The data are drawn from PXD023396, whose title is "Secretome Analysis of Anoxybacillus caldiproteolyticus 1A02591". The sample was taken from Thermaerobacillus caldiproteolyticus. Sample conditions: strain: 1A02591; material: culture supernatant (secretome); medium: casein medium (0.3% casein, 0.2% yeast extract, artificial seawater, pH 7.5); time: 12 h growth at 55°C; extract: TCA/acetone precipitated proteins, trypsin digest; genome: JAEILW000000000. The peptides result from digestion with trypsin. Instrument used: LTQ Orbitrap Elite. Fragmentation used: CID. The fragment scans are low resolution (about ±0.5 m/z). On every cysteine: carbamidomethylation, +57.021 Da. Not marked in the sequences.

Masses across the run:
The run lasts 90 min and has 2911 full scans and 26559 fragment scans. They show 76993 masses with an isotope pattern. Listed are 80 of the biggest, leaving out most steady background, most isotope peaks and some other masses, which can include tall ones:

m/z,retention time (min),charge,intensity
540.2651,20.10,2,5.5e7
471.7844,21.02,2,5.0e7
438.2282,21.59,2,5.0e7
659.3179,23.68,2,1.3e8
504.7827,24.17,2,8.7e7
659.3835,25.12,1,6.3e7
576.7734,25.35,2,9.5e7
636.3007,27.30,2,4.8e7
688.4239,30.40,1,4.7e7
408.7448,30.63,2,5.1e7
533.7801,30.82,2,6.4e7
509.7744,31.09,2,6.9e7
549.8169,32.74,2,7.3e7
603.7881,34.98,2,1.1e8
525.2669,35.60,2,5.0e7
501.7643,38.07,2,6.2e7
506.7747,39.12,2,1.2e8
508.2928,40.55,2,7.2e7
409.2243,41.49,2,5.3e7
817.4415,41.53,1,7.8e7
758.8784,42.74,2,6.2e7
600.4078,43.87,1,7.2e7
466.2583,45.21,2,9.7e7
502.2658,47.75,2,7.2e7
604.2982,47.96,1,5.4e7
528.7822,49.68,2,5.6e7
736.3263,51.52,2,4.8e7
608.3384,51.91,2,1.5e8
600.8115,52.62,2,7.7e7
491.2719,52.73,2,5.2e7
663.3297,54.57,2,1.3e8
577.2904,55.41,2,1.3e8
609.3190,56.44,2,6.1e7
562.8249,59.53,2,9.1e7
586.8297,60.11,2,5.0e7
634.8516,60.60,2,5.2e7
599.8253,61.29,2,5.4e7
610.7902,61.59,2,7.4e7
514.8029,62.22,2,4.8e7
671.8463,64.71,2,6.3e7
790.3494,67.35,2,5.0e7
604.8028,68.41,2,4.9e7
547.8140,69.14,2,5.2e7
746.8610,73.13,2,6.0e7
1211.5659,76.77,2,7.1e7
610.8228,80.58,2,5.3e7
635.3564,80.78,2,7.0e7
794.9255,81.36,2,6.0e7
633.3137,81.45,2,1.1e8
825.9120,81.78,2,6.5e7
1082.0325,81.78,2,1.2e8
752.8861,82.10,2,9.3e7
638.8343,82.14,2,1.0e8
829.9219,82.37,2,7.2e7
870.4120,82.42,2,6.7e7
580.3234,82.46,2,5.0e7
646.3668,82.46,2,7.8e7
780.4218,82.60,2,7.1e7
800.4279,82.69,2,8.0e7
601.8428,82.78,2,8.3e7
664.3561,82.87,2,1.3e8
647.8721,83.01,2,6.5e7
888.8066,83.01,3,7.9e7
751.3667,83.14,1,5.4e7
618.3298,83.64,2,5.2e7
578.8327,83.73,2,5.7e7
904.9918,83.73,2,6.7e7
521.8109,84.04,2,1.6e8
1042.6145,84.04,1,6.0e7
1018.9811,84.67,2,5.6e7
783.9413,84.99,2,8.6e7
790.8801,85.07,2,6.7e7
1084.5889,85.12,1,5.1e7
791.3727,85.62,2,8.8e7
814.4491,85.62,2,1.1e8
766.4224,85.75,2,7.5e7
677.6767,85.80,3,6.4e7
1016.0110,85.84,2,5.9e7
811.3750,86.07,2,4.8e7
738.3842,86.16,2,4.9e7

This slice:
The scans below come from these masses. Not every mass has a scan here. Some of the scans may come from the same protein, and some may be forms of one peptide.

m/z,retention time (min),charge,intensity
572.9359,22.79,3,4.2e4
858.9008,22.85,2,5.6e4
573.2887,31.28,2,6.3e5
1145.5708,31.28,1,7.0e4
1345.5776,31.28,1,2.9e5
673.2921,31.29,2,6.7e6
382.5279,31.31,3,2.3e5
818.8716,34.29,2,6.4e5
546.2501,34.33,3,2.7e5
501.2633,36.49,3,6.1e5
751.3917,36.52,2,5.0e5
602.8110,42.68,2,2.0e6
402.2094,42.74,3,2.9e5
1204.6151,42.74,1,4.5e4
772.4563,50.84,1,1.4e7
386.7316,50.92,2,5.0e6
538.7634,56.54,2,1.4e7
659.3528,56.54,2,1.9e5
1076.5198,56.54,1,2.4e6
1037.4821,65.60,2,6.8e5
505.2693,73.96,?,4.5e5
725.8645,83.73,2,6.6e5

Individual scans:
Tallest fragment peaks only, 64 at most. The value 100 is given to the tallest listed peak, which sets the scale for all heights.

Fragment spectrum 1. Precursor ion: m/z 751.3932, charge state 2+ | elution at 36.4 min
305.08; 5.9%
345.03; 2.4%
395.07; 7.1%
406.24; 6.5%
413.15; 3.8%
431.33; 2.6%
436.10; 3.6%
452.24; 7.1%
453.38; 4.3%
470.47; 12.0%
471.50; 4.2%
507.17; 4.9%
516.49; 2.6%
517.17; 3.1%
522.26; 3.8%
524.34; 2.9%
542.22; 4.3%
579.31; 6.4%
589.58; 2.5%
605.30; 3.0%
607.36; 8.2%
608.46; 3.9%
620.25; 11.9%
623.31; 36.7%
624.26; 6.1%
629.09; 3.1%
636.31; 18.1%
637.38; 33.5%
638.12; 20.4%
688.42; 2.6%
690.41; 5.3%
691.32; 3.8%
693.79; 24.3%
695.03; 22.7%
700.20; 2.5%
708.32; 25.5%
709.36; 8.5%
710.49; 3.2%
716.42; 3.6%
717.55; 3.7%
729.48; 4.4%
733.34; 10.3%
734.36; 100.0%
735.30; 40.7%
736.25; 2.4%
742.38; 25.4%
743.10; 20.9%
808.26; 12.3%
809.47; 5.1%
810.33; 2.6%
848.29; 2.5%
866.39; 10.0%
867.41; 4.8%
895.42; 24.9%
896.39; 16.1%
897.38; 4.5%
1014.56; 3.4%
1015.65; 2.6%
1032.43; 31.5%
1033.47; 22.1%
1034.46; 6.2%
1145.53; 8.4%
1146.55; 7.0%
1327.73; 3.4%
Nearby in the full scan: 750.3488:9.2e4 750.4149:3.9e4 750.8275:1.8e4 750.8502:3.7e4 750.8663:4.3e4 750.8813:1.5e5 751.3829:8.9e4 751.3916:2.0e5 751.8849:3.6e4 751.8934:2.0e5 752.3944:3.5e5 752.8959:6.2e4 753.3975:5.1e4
Explained peaks:
- 636.31: y5
- 808.26: y7 +GD
- 895.42: y8 +S
- 1032.43: y9 +H
- 1145.53: y10 +L
- 637.38: y11^2 +K
- 607.36: b5
- 866.39: b8 +SGD
- 1327.73: b12
- 452.24: b4-18
- 579.31: a5
- 733.34: b7-18 or y6-18
- 734.36: b7-17 or y6-17
- 742.38: parent-18^2
- 743.10: parent-17^2
- 608.46: b5 isotope
- 867.41: b8 isotope
- 896.39: y8 isotope
- 1033.47: y9 isotope
- 1146.55: y10 isotope
Proposed peptides:
1) IDKLHSGDYQIGR: 99%

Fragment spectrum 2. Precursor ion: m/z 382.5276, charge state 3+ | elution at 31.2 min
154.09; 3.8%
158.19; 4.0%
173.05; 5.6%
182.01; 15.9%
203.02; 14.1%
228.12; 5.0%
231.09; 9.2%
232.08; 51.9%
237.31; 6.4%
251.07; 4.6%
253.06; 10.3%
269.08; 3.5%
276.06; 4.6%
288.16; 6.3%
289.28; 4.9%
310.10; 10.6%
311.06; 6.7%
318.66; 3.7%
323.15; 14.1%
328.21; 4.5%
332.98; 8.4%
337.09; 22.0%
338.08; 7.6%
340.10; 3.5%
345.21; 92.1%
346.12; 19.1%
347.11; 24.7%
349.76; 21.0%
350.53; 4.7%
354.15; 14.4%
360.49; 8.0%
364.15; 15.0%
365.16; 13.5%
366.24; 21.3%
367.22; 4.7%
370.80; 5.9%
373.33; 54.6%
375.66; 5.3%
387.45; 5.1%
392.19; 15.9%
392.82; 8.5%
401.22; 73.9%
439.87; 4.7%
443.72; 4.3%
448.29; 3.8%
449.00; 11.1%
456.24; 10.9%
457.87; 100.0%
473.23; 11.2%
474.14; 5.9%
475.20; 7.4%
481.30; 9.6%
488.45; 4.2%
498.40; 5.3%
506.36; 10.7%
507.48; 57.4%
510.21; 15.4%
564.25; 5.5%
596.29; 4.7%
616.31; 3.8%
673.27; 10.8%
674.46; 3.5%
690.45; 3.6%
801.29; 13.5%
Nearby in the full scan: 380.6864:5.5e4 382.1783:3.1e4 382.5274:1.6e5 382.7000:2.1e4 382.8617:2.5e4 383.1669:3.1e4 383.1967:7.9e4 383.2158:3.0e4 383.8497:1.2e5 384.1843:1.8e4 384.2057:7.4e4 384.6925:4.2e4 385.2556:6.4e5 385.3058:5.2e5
Explained peaks:
- 232.08: y2 +GR
- 345.21: y3 +I
- 173.05: y3^2
- 473.23: y4 +Q
- 318.66: y5^2 +Y
- 448.29: y8^2 +SGD
- 251.07: b2 +LH
- 510.21: b5 +SGD
- 673.27: b6 +Y
- 337.09: b6^2
- 801.29: b7 +Q
- 401.22: b7^2
- 457.87: b8^2 +I
- 456.24: y4-17
- 392.19: b7-18^2
- 674.46: b6 isotope
Proposed peptides:
1) LHSGDYQIGR: 98%

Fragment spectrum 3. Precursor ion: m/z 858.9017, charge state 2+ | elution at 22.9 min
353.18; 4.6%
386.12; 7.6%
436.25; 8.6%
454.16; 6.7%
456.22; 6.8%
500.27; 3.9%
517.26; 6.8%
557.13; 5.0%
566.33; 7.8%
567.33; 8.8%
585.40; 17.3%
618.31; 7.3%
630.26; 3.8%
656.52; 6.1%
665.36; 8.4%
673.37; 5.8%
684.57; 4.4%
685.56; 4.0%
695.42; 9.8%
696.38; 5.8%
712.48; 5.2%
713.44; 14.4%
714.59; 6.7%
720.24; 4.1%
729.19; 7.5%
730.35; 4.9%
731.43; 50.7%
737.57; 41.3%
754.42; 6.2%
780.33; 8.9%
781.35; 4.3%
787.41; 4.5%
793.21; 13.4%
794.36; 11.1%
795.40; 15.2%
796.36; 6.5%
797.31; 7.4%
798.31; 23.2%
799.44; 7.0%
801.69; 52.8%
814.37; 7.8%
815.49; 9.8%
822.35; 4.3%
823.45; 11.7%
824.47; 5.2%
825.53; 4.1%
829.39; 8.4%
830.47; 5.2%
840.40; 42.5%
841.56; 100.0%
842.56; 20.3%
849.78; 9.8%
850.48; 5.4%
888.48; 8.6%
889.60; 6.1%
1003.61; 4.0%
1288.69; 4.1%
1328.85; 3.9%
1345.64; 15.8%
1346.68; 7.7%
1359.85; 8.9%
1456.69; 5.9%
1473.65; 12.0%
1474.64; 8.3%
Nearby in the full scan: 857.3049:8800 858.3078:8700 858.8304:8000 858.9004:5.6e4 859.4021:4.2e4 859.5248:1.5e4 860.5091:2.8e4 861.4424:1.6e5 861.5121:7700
Explained peaks:
- 673.37: y5
- 787.41: y6 +N
- 888.48: y7 +T
- 1003.61: y8 +D
- 1288.69: y11 +GNN
- 1345.64: y12 +G
- 801.69: y14^2 +KK
- 829.39: b8
- 737.57: y13^2 or b13^2
- 1473.65: b13 or y13
- 849.78: parent-18^2
- 830.47: b8 isotope
- 889.60: y7 isotope
- 1346.68: y12 isotope
Proposed peptides:
1) DKKGGNNDTNWENPK: 99%

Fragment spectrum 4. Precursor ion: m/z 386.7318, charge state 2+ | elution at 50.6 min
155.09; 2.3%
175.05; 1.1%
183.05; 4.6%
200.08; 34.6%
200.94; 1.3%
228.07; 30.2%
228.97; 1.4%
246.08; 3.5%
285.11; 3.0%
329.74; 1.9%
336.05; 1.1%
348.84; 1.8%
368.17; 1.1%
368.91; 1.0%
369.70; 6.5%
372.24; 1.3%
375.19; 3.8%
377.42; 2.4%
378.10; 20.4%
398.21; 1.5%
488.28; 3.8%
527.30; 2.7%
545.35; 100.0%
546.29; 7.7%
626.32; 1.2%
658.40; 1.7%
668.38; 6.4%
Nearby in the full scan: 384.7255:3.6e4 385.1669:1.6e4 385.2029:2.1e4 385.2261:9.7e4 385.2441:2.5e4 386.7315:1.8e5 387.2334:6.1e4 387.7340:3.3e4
Explained peaks:
- 246.08: y2 +VK
- 375.19: y3 +E
- 488.28: y4 +I
- 545.35: y5 +G
- 228.07: b2 +NL
- 285.11: b3 +G
- 398.21: b4 +I
- 626.32: b6 +EV
- 200.08: a2
- 546.29: y5 isotope
Proposed peptides:
1) NLGIEVK: 99%

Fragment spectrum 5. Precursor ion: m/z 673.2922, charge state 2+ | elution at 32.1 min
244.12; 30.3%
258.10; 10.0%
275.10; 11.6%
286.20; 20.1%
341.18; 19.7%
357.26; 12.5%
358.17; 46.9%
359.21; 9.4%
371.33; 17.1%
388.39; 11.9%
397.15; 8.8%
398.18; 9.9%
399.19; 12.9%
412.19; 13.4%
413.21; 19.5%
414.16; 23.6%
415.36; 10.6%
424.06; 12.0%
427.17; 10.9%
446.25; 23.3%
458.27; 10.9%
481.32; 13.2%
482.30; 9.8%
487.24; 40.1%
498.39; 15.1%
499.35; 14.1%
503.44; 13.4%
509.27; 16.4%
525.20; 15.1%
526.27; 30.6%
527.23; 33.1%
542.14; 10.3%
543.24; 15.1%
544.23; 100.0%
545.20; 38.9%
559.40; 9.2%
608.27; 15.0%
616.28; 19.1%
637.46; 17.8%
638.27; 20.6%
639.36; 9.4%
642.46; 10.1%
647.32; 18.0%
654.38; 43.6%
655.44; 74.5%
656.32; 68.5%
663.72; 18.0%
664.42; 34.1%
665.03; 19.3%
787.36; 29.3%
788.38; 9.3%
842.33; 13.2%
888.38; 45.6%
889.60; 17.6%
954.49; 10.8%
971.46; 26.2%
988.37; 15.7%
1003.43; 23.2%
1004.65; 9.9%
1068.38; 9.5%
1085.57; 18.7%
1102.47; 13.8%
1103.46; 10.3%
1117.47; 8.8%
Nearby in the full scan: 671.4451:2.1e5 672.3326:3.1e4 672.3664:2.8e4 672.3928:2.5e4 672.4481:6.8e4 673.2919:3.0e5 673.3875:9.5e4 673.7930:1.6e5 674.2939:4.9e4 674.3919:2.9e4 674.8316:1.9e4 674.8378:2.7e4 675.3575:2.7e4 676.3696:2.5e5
Against scan 3, the neutral mass is about 371.22 Da lighter. Shared peaks include that scan's y6, y7 and y8. Moved by the same mass, divided by the ion's charge: scan 3's b8 to 458.27 (b5 here), y14^2 to 616.28 (y10^2 here).
Explained peaks:
- 244.12: y2 +PK
- 358.17: y3 +N
- 487.24: y4 +E
- 787.36: y6 +NW
- 888.38: y7 +T
- 1003.43: y8 +D
- 1117.47: y9 +N
- 559.40: y9^2
- 616.28: y10^2 +N
- 458.27: b5
- 988.37: b9
- 1102.47: b10 +N
- 341.18: y3-17
- 542.14: b6-17
- 842.33: b8-17
- 664.42: parent-18^2
- 359.21: y3 isotope
- 788.38: y6 isotope
- 1103.46: b10 isotope
Proposed peptides:
1) GGNNDTNWENPK: 99%

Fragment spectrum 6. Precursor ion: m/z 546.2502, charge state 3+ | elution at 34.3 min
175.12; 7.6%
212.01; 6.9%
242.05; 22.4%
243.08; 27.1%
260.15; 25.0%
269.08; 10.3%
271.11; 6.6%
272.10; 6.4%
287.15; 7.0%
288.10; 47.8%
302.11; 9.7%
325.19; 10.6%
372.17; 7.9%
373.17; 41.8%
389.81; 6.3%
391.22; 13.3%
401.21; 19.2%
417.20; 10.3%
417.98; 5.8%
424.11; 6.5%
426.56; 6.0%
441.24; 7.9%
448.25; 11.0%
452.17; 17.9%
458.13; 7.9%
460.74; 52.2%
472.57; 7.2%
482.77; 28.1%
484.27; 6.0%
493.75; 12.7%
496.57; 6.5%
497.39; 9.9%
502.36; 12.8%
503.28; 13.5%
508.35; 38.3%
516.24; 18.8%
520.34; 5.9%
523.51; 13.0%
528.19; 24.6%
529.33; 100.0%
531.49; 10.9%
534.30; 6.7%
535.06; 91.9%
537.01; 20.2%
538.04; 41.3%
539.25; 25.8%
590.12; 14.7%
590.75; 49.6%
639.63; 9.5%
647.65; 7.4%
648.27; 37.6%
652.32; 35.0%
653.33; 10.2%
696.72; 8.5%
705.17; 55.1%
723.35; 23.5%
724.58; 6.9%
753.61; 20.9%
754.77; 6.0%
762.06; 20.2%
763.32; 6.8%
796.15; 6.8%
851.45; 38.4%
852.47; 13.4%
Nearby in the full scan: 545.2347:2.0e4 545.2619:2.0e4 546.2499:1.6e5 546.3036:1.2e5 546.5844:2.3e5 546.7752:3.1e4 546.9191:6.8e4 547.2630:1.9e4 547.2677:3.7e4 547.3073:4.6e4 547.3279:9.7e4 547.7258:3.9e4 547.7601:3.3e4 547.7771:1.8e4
Compared with scan 5, this peptide measures about 291.16 Da heavier. Recurring here: scan 5's b5. Moved by the same mass, divided by the ion's charge: scan 5's y2 to 535.06 (y4 here), y9^2 to 705.17 (y11^2 here), y10^2 to 762.06 (y12^2 here).
Explained peaks:
- 535.06: y4
- 389.81: y6^2 +EN
- 482.77: y7^2 +W
- 590.75: y9^2 +TN
- 648.27: y10^2 +D
- 705.17: y11^2 +N
- 762.06: y12^2 +N
- 508.35: y12^3
- 458.13: b5
- 212.01: b3-17
- 441.24: b5-17
- 325.19: b4-18 or y5^2
Proposed peptides:
1) GGNNDTNWENPKYK: 90%

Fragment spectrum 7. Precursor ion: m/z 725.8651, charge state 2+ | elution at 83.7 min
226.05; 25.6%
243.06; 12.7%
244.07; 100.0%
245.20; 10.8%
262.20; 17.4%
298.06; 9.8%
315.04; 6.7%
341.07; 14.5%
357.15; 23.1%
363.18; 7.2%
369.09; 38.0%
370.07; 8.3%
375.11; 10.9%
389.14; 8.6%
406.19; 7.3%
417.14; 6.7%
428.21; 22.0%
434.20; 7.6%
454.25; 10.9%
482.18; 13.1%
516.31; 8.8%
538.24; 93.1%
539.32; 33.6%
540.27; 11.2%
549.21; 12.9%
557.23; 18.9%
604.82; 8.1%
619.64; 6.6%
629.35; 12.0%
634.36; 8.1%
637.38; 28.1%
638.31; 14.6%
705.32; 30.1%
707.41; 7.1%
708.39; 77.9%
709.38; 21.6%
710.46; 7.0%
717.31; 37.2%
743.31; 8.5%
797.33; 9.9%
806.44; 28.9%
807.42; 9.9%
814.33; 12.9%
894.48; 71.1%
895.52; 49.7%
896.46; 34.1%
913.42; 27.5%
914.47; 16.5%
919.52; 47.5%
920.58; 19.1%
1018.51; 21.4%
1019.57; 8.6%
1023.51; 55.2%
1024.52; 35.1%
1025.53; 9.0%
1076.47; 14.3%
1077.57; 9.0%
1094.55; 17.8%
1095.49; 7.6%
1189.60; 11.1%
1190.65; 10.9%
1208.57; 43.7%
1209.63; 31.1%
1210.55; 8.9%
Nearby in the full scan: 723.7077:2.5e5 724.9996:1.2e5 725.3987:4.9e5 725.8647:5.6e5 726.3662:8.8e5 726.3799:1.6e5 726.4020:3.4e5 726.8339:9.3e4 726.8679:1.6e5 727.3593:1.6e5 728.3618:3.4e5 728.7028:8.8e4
Explained peaks:
- 262.20: y2 +DK
- 375.11: y3 +I
- 538.24: y4 +Y
- 637.38: y5 +V
- 708.39: y6 +A
- 894.48: y7 +W
- 1023.51: y8 +E
- 1094.55: y9 +A
- 1208.57: y10 +N
- 604.82: y10^2
- 243.06: b2 +LE
- 357.15: b3 +N
- 428.21: b4 +A
- 557.23: b5 +E
- 743.31: b6 +W
- 814.33: b7 +A
- 913.42: b8 +V
- 1076.47: b9 +Y
- 1189.60: b10 +I
- 244.07: y2-18
- 797.33: b7-17
- 717.31: parent-18^2
- 539.32: y4 isotope
- 638.31: y5 isotope
- 709.38: y6 isotope
- 895.52: y7 isotope
- 914.47: b8 isotope
- 1024.52: y8 isotope
- 1077.57: b9 isotope
- 1095.49: y9 isotope
- 1209.63: y10 isotope
Proposed peptides:
1) LENAEWAVYIDK: 99%

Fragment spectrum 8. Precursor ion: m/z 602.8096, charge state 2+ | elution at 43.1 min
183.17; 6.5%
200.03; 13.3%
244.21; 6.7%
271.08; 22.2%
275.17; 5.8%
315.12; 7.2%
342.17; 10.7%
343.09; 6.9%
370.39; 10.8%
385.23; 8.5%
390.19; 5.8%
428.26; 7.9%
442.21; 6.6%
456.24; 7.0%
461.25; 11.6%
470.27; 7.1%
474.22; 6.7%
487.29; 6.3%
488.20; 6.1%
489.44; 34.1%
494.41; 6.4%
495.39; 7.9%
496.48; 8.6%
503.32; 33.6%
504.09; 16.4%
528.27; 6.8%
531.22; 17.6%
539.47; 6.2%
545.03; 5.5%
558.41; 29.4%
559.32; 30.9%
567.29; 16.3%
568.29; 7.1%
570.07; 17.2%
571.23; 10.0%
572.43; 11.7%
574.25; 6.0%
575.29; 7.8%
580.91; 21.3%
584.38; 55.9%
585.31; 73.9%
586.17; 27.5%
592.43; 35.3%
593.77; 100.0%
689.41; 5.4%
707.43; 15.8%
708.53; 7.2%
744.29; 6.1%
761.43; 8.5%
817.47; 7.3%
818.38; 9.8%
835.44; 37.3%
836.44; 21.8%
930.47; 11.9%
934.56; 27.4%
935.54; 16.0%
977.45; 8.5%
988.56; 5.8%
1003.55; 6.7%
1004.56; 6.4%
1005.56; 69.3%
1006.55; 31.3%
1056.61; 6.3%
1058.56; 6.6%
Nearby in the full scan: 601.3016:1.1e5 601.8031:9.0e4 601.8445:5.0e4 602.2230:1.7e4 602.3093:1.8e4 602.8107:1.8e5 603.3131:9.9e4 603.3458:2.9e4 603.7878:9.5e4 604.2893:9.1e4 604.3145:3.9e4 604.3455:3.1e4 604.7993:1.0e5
Explained peaks:
- 275.17: y2 +KK
- 461.25: y3 +W
- 592.43: y4 +M
- 707.43: y5 +D
- 835.44: y6 +Q
- 934.56: y7 +V
- 1005.56: y8 +A
- 503.32: y8^2
- 567.29: y9^2 +Q
- 200.03: b2 +AQ
- 271.08: b3 +A
- 370.39: b4 +V
- 744.29: b7 +QDM
- 930.47: b8 +W
- 1058.56: b9 +K
- 575.29: y4-17
- 689.41: y5-18
- 817.47: y6-18
- 818.38: y6-17
- 988.56: y8-17
- 558.41: y9-18^2
- 183.17: b2-17
- 342.17: a4
- 593.77: parent-18^2
- 708.53: y5 isotope
- 836.44: y6 isotope
- 935.54: y7 isotope
- 1006.55: y8 isotope
Proposed peptides:
1) AQAVQDMWKK: 99%

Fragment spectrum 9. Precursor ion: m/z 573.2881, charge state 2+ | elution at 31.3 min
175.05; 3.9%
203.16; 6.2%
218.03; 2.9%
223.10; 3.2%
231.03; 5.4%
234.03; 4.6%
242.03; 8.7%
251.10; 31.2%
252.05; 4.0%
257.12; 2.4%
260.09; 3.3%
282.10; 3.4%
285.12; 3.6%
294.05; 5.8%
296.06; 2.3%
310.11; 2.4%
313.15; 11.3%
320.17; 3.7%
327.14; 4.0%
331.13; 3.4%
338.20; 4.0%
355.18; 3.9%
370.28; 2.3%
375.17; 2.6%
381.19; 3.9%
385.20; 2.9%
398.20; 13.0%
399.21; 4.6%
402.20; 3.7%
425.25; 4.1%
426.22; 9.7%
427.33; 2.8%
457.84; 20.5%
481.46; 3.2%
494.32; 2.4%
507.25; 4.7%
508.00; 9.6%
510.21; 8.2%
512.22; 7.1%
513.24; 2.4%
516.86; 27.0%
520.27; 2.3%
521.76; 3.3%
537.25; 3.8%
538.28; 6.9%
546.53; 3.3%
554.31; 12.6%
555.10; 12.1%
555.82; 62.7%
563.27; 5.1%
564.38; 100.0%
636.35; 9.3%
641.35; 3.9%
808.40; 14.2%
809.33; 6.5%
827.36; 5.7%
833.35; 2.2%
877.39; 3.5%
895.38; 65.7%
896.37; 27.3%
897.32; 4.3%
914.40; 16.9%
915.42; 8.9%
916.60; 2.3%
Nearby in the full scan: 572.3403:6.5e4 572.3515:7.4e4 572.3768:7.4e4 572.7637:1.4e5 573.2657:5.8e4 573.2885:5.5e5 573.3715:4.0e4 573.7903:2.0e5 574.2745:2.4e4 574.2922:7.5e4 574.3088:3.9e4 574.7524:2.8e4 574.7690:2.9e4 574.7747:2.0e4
The same neutral mass as scan 2, at another charge and at about the same time. Recurring here: that scan's b2, b5 and b8^2.
Explained peaks:
- 175.05: y1 +R
- 636.35: y5
- 808.40: y7 +GD
- 895.38: y8 +S
- 516.86: y9^2 +H
- 251.10: b2 +LH
- 338.20: b3 +S
- 510.21: b5 +GD
- 914.40: b8 +YQI
- 457.84: b8^2
- 327.14: y3-18
- 877.39: y8-18
- 320.17: b3-18
- 223.10: a2
- 564.38: parent-18^2
- 809.33: y7 isotope
- 915.42: b8 isotope
Proposed peptides:
1) LHSGDYQIGR: 99%

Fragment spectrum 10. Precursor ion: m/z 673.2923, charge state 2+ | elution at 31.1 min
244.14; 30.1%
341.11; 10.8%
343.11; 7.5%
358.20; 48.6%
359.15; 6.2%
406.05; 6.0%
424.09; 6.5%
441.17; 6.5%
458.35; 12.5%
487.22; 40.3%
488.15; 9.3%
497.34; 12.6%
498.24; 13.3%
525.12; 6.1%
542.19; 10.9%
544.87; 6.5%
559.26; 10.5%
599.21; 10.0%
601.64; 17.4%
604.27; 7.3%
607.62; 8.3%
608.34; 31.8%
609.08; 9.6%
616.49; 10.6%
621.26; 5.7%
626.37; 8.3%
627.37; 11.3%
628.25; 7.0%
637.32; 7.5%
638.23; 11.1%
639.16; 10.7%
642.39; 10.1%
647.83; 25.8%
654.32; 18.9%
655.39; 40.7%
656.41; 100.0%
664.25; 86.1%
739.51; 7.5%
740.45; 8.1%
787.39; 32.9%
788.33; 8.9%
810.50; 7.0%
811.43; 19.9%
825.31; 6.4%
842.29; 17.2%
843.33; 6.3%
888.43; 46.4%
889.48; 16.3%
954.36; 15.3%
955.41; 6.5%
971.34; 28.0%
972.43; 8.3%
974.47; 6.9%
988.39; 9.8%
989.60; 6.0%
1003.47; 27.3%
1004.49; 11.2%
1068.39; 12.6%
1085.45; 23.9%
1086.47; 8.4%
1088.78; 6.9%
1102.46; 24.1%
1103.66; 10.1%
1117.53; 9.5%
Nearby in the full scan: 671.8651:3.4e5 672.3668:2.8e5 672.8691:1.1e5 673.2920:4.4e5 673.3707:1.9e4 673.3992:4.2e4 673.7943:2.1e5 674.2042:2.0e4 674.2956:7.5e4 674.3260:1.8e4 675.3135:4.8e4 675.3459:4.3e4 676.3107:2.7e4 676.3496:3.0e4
Same precursor as scan 5. The peaks in common include that scan's y2, y3, y4, y6, y7, y8, y9 and y10^2.
Explained peaks:
- 244.14: y2 +PK
- 358.20: y3 +N
- 487.22: y4 +E
- 787.39: y6 +NW
- 888.43: y7 +T
- 1003.47: y8 +D
- 1117.53: y9 +N
- 616.49: y10^2 +N
- 343.11: b4
- 559.26: b6 +DT
- 988.39: b9 +NWE
- 1102.46: b10 +N
- 441.17: b5-17
- 542.19: b6-17
- 842.29: b8-17
- 971.34: b9-17
- 1085.45: b10-17
- 664.25: parent-18^2
- 359.15: y3 isotope
- 488.15: y4 isotope
- 788.33: y6 isotope
- 843.33: b8-17 isotope
- 889.48: y7 isotope
- 972.43: b9-17 isotope
- 1004.49: y8 isotope
- 1086.47: b10-17 isotope
Proposed peptides:
1) GGNNDTNWENPK: 99%

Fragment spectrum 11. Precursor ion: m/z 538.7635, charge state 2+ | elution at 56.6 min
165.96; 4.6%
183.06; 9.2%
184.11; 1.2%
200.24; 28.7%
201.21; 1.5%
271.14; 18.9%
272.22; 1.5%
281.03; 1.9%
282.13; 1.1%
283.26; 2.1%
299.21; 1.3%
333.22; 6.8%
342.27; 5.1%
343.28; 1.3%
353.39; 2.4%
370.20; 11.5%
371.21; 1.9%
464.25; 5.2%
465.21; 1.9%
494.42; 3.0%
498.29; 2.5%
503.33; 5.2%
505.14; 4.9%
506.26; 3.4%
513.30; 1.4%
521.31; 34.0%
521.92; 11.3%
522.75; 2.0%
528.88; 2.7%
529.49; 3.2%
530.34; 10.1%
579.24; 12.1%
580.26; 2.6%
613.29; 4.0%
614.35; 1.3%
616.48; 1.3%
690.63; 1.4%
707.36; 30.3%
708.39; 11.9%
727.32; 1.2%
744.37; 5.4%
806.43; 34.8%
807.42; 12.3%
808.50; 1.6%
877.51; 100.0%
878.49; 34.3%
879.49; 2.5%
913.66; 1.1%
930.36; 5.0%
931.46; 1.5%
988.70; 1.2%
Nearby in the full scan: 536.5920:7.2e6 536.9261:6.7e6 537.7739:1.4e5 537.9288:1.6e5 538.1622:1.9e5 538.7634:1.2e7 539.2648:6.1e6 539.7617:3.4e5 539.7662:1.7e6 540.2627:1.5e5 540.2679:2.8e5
Against scan 8, this peptide measures about 128.09 Da lighter. Shared peaks include scan 8's b2, b3, b4, b7 and b8. Shifted by that mass: that scan's y3 to 333.22 (y2 here), y4 to 464.25 (y3 here), y5 to 579.24 (y4 here), y6 to 707.36 (y5 here), y7 to 806.43 (y6 here).
Explained peaks:
- 333.22: y2 +WK
- 464.25: y3 +M
- 579.24: y4 +D
- 707.36: y5 +Q
- 806.43: y6 +V
- 877.51: y7 +A
- 503.33: y8^2 +Q
- 200.24: b2 +AQ
- 271.14: b3 +A
- 370.20: b4 +V
- 498.29: b5 +Q
- 613.29: b6 +D
- 744.37: b7 +M
- 930.36: b8 +W
- 494.42: y8-18^2
- 183.06: b2-17
- 342.27: a4
- 371.21: b4 isotope
- 465.21: y3 isotope
- 580.26: y4 isotope
- 614.35: b6 isotope
- 708.39: y5 isotope
- 807.42: y6 isotope
- 878.49: y7 isotope
- 931.46: b8 isotope
Proposed peptides:
1) AQAVQDMWK: 99%

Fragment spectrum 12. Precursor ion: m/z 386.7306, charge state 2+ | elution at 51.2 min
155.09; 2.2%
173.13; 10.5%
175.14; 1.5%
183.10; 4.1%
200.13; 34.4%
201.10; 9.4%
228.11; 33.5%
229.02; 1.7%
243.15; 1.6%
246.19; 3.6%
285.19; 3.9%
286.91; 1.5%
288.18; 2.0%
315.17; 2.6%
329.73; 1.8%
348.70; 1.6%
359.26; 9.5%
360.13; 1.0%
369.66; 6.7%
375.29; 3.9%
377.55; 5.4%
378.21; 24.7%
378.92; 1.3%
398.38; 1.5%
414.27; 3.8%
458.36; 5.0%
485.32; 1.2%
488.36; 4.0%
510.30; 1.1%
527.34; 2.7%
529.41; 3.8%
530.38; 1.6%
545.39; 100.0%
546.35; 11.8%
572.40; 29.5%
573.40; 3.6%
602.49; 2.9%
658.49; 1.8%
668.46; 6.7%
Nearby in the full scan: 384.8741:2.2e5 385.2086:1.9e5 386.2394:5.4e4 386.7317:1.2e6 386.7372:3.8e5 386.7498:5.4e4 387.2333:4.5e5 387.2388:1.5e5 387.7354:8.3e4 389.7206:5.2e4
The same precursor as scan 4. The peaks in common include that scan's b2, b3, y2, y3, y4 and y5.
Explained peaks:
- 246.19: y2 +VK
- 375.29: y3 +E
- 488.36: y4 +I
- 545.39: y5 +G
- 228.11: b2 +NL
- 285.19: b3 +G
- 200.13: a2
- 546.35: y5 isotope
Proposed peptides:
1) NLGIEVK: 98%

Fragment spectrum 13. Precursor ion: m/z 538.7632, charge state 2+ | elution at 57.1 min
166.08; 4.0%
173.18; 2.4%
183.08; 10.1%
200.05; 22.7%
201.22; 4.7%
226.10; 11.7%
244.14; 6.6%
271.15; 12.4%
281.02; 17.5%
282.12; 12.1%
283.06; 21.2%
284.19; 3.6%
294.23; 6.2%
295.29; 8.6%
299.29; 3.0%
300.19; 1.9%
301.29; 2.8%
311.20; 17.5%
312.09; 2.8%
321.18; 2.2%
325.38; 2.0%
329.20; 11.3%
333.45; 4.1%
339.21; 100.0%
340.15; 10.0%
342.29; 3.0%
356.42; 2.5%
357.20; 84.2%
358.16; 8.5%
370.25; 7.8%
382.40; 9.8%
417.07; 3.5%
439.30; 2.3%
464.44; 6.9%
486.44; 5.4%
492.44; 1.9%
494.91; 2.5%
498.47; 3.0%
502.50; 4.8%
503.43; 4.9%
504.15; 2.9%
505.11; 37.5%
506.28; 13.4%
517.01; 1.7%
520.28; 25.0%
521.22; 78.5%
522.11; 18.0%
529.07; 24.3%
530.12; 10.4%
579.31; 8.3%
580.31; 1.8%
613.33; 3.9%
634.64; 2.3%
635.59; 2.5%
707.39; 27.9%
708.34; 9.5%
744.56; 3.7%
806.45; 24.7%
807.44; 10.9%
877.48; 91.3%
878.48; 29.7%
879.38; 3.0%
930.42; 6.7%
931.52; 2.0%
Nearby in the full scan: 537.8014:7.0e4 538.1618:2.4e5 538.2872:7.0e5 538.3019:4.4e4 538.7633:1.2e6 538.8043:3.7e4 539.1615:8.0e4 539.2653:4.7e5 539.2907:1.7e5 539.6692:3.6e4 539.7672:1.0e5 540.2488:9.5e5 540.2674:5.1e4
The same precursor as scan 11. The peaks in common include that scan's b5, b6, b8, y4, y5, y6, y7 and y8^2.
Explained peaks:
- 579.31: y4
- 707.39: y5 +Q
- 806.45: y6 +V
- 877.48: y7 +A
- 439.30: y7^2
- 503.43: y8^2 +Q
- 200.05: b2 +AQ
- 271.15: b3 +A
- 370.25: b4 +V
- 498.47: b5 +Q
- 613.33: b6 +D
- 930.42: b8 +MW
- 183.08: b2-17
- 342.29: a4
- 580.31: y4 isotope
- 708.34: y5 isotope
- 807.44: y6 isotope
- 878.48: y7 isotope
- 931.52: b8 isotope
Proposed peptides:
1) AQAVQDMWK: 99%

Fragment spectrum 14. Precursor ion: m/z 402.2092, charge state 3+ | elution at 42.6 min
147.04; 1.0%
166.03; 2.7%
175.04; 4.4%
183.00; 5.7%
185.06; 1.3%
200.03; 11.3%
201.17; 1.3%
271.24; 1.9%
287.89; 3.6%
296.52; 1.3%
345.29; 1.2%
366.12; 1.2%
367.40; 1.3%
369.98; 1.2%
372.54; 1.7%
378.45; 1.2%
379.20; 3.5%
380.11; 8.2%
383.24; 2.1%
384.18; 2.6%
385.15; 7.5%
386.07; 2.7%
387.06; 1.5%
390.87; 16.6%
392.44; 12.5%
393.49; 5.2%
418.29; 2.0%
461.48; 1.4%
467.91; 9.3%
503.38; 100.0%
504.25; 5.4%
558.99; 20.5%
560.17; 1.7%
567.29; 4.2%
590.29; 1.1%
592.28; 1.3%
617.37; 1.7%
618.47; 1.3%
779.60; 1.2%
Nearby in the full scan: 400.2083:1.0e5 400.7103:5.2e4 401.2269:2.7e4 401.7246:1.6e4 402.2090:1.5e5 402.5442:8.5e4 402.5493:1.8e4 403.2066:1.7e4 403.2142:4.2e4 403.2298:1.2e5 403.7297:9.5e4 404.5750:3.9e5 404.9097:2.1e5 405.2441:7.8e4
Same neutral mass as scan 8, at another charge. The peaks in common include that scan's b2, y8^2 and y9^2.
Explained peaks:
- 418.29: y6^2
- 467.91: y7^2 +V
- 503.38: y8^2 +A
- 567.29: y9^2 +Q
- 200.03: b2 +AQ
- 183.00: b2-17
Proposed peptides:
1) AQAVQDMWKK: 99%

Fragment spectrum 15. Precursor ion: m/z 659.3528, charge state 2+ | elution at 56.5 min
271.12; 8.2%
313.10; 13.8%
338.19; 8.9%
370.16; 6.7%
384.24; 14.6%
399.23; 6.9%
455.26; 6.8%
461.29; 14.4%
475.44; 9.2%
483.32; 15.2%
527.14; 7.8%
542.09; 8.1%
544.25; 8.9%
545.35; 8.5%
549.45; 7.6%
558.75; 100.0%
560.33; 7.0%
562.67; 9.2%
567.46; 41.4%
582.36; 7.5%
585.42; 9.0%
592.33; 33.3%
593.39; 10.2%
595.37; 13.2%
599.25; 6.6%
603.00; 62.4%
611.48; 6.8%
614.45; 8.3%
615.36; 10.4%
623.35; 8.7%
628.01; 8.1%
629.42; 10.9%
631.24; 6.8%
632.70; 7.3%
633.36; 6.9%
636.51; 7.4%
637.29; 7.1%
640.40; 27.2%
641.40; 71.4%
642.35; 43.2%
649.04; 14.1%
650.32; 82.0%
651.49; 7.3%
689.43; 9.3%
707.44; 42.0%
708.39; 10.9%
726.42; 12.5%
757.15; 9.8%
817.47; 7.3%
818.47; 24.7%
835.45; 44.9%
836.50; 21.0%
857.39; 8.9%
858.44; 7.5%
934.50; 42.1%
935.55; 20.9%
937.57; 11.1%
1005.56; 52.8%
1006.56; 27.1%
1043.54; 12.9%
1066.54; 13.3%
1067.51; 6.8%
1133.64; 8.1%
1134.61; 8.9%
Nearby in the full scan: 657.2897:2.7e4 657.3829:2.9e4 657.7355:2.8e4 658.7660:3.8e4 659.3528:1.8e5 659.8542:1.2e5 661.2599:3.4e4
Against scan 8, this peptide measures about 113.09 Da heavier. Shared peaks include that scan's y3, y4, y5, y6, y7, y8 and y9^2. Moved by the same mass: that scan's b2 to 313.10 (b3 here), b3 to 384.24 (b4 here), b4 to 483.32 (b5 here), b7 to 857.39 (b8 here), b8 to 1043.54 (b9 here).
Explained peaks:
- 461.29: y3 +WKK
- 592.33: y4 +M
- 707.44: y5 +D
- 835.45: y6 +Q
- 934.50: y7 +V
- 1005.56: y8 +A
- 1133.64: y9 +Q
- 567.46: y9^2
- 603.00: y10^2 +A
- 313.10: b3 +IAQ
- 384.24: b4 +A
- 483.32: b5 +V
- 611.48: b6 +Q
- 726.42: b7 +D
- 857.39: b8 +M
- 1043.54: b9 +W
- 817.47: y6-18
- 455.26: a5
- 650.32: parent-18^2
- 836.50: y6 isotope
- 935.55: y7 isotope
- 1006.56: y8 isotope
Proposed peptides:
1) IAQAVQDMWKK: 99%

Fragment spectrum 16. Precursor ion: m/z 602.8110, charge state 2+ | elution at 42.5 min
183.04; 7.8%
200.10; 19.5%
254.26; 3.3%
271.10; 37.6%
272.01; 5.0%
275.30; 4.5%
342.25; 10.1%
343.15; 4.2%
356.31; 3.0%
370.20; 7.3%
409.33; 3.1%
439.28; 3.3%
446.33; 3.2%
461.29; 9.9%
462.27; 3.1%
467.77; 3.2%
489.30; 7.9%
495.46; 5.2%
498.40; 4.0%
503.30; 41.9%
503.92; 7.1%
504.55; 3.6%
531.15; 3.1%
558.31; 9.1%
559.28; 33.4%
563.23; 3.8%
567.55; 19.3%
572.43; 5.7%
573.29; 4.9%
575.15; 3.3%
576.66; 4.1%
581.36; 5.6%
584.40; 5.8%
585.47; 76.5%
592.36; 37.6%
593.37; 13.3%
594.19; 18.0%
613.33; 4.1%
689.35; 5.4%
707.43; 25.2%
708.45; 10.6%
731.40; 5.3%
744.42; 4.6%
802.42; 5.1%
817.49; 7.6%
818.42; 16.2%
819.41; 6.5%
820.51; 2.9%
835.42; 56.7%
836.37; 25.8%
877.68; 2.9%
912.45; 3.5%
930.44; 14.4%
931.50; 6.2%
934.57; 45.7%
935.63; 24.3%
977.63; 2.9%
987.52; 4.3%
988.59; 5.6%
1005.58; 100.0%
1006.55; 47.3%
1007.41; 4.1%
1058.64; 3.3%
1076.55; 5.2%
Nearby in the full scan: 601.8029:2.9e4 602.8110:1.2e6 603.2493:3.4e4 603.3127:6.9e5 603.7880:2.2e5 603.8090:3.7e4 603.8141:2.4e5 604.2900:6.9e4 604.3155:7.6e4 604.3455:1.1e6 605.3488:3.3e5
Same neutral mass as scan 14, in a different charge state and at about the same time. Recurring here: that scan's b2, y7^2, y8^2 and y9^2.
Explained peaks:
- 275.30: y2 +KK
- 461.29: y3 +W
- 592.36: y4 +M
- 707.43: y5 +D
- 835.42: y6 +Q
- 934.57: y7 +V
- 467.77: y7^2
- 1005.58: y8 +A
- 503.30: y8^2
- 567.55: y9^2 +Q
- 200.10: b2 +AQ
- 271.10: b3 +A
- 370.20: b4 +V
- 498.40: b5 +Q
- 613.33: b6 +D
- 744.42: b7 +M
- 930.44: b8 +W
- 1058.64: b9 +K
- 689.35: y5-18
- 817.49: y6-18
- 818.42: y6-17
- 987.52: y8-18
- 988.59: y8-17
- 558.31: y9-18^2
- 183.04: b2-17
- 254.26: b3-17
- 912.45: b8-18
- 342.25: a4
- 462.27: y3 isotope
- 593.37: y4 isotope
- 708.45: y5 isotope
- 819.41: y6-17 isotope
- 836.37: y6 isotope
- 931.50: b8 isotope
- 935.63: y7 isotope
- 1006.55: y8 isotope
Proposed peptides:
1) AQAVQDMWKK: 99%

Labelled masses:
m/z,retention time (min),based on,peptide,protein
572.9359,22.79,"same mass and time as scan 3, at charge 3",DKKGGNNDTNWENPK,Oligopeptide transport system substrate-binding protein (A0A7W0BXU7)
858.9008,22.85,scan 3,DKKGGNNDTNWENPK,Oligopeptide transport system substrate-binding protein (A0A7W0BXU7)
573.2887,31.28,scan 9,LHSGDYQIGR,Oligopeptide transport system substrate-binding protein (A0A7W0BXU7)
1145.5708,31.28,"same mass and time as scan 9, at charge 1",LHSGDYQIGR,Oligopeptide transport system substrate-binding protein (A0A7W0BXU7)
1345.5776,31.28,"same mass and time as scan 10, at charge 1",GGNNDTNWENPK,Oligopeptide transport system substrate-binding protein (A0A7W0BXU7)
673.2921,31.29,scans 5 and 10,GGNNDTNWENPK,Oligopeptide transport system substrate-binding protein (A0A7W0BXU7)
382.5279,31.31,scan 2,LHSGDYQIGR,Oligopeptide transport system substrate-binding protein (A0A7W0BXU7)
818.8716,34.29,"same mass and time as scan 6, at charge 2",GGNNDTNWENPKYK,Oligopeptide transport system substrate-binding protein (A0A7W0BXU7)
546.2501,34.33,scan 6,GGNNDTNWENPKYK,Oligopeptide transport system substrate-binding protein (A0A7W0BXU7)
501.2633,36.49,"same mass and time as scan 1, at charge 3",IDKLHSGDYQIGR,Oligopeptide transport system substrate-binding protein (A0A7W0BXU7)
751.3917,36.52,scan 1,IDKLHSGDYQIGR,Oligopeptide transport system substrate-binding protein (A0A7W0BXU7)
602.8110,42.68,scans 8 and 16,AQAVQDMWKK,Oligopeptide transport system substrate-binding protein (A0A7W0BXU7)
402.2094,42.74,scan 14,AQAVQDMWKK,Oligopeptide transport system substrate-binding protein (A0A7W0BXU7)
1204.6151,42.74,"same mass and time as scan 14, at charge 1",AQAVQDMWKK,Oligopeptide transport system substrate-binding protein (A0A7W0BXU7)
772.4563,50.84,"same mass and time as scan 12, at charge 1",NLGIEVK,Oligopeptide transport system substrate-binding protein (A0A7W0BXU7)
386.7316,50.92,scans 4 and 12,NLGIEVK,Oligopeptide transport system substrate-binding protein (A0A7W0BXU7)
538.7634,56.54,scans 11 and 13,AQAVQDMWK,Oligopeptide transport system substrate-binding protein (A0A7W0BXU7)
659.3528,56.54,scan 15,IAQAVQDMWKK,Oligopeptide transport system substrate-binding protein (A0A7W0BXU7)
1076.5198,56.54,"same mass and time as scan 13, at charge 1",AQAVQDMWK,Oligopeptide transport system substrate-binding protein (A0A7W0BXU7)
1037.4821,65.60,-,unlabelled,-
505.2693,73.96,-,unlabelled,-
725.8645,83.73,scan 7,LENAEWAVYIDK,Oligopeptide transport system substrate-binding protein (A0A7W0BXU7)

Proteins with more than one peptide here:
- Scans 1, 2, 3, 4, 5, 6, 7, 8, 9, 10, 11, 12, 13, 14, 15 and 16: 10 peptides of Oligopeptide transport system substrate-binding protein (HNR31_001697, A0A7W0BXU7, Thermaerobacillus caldiproteolyticus). These scans cover residues 407-446 and 465-481 of its 548 residues.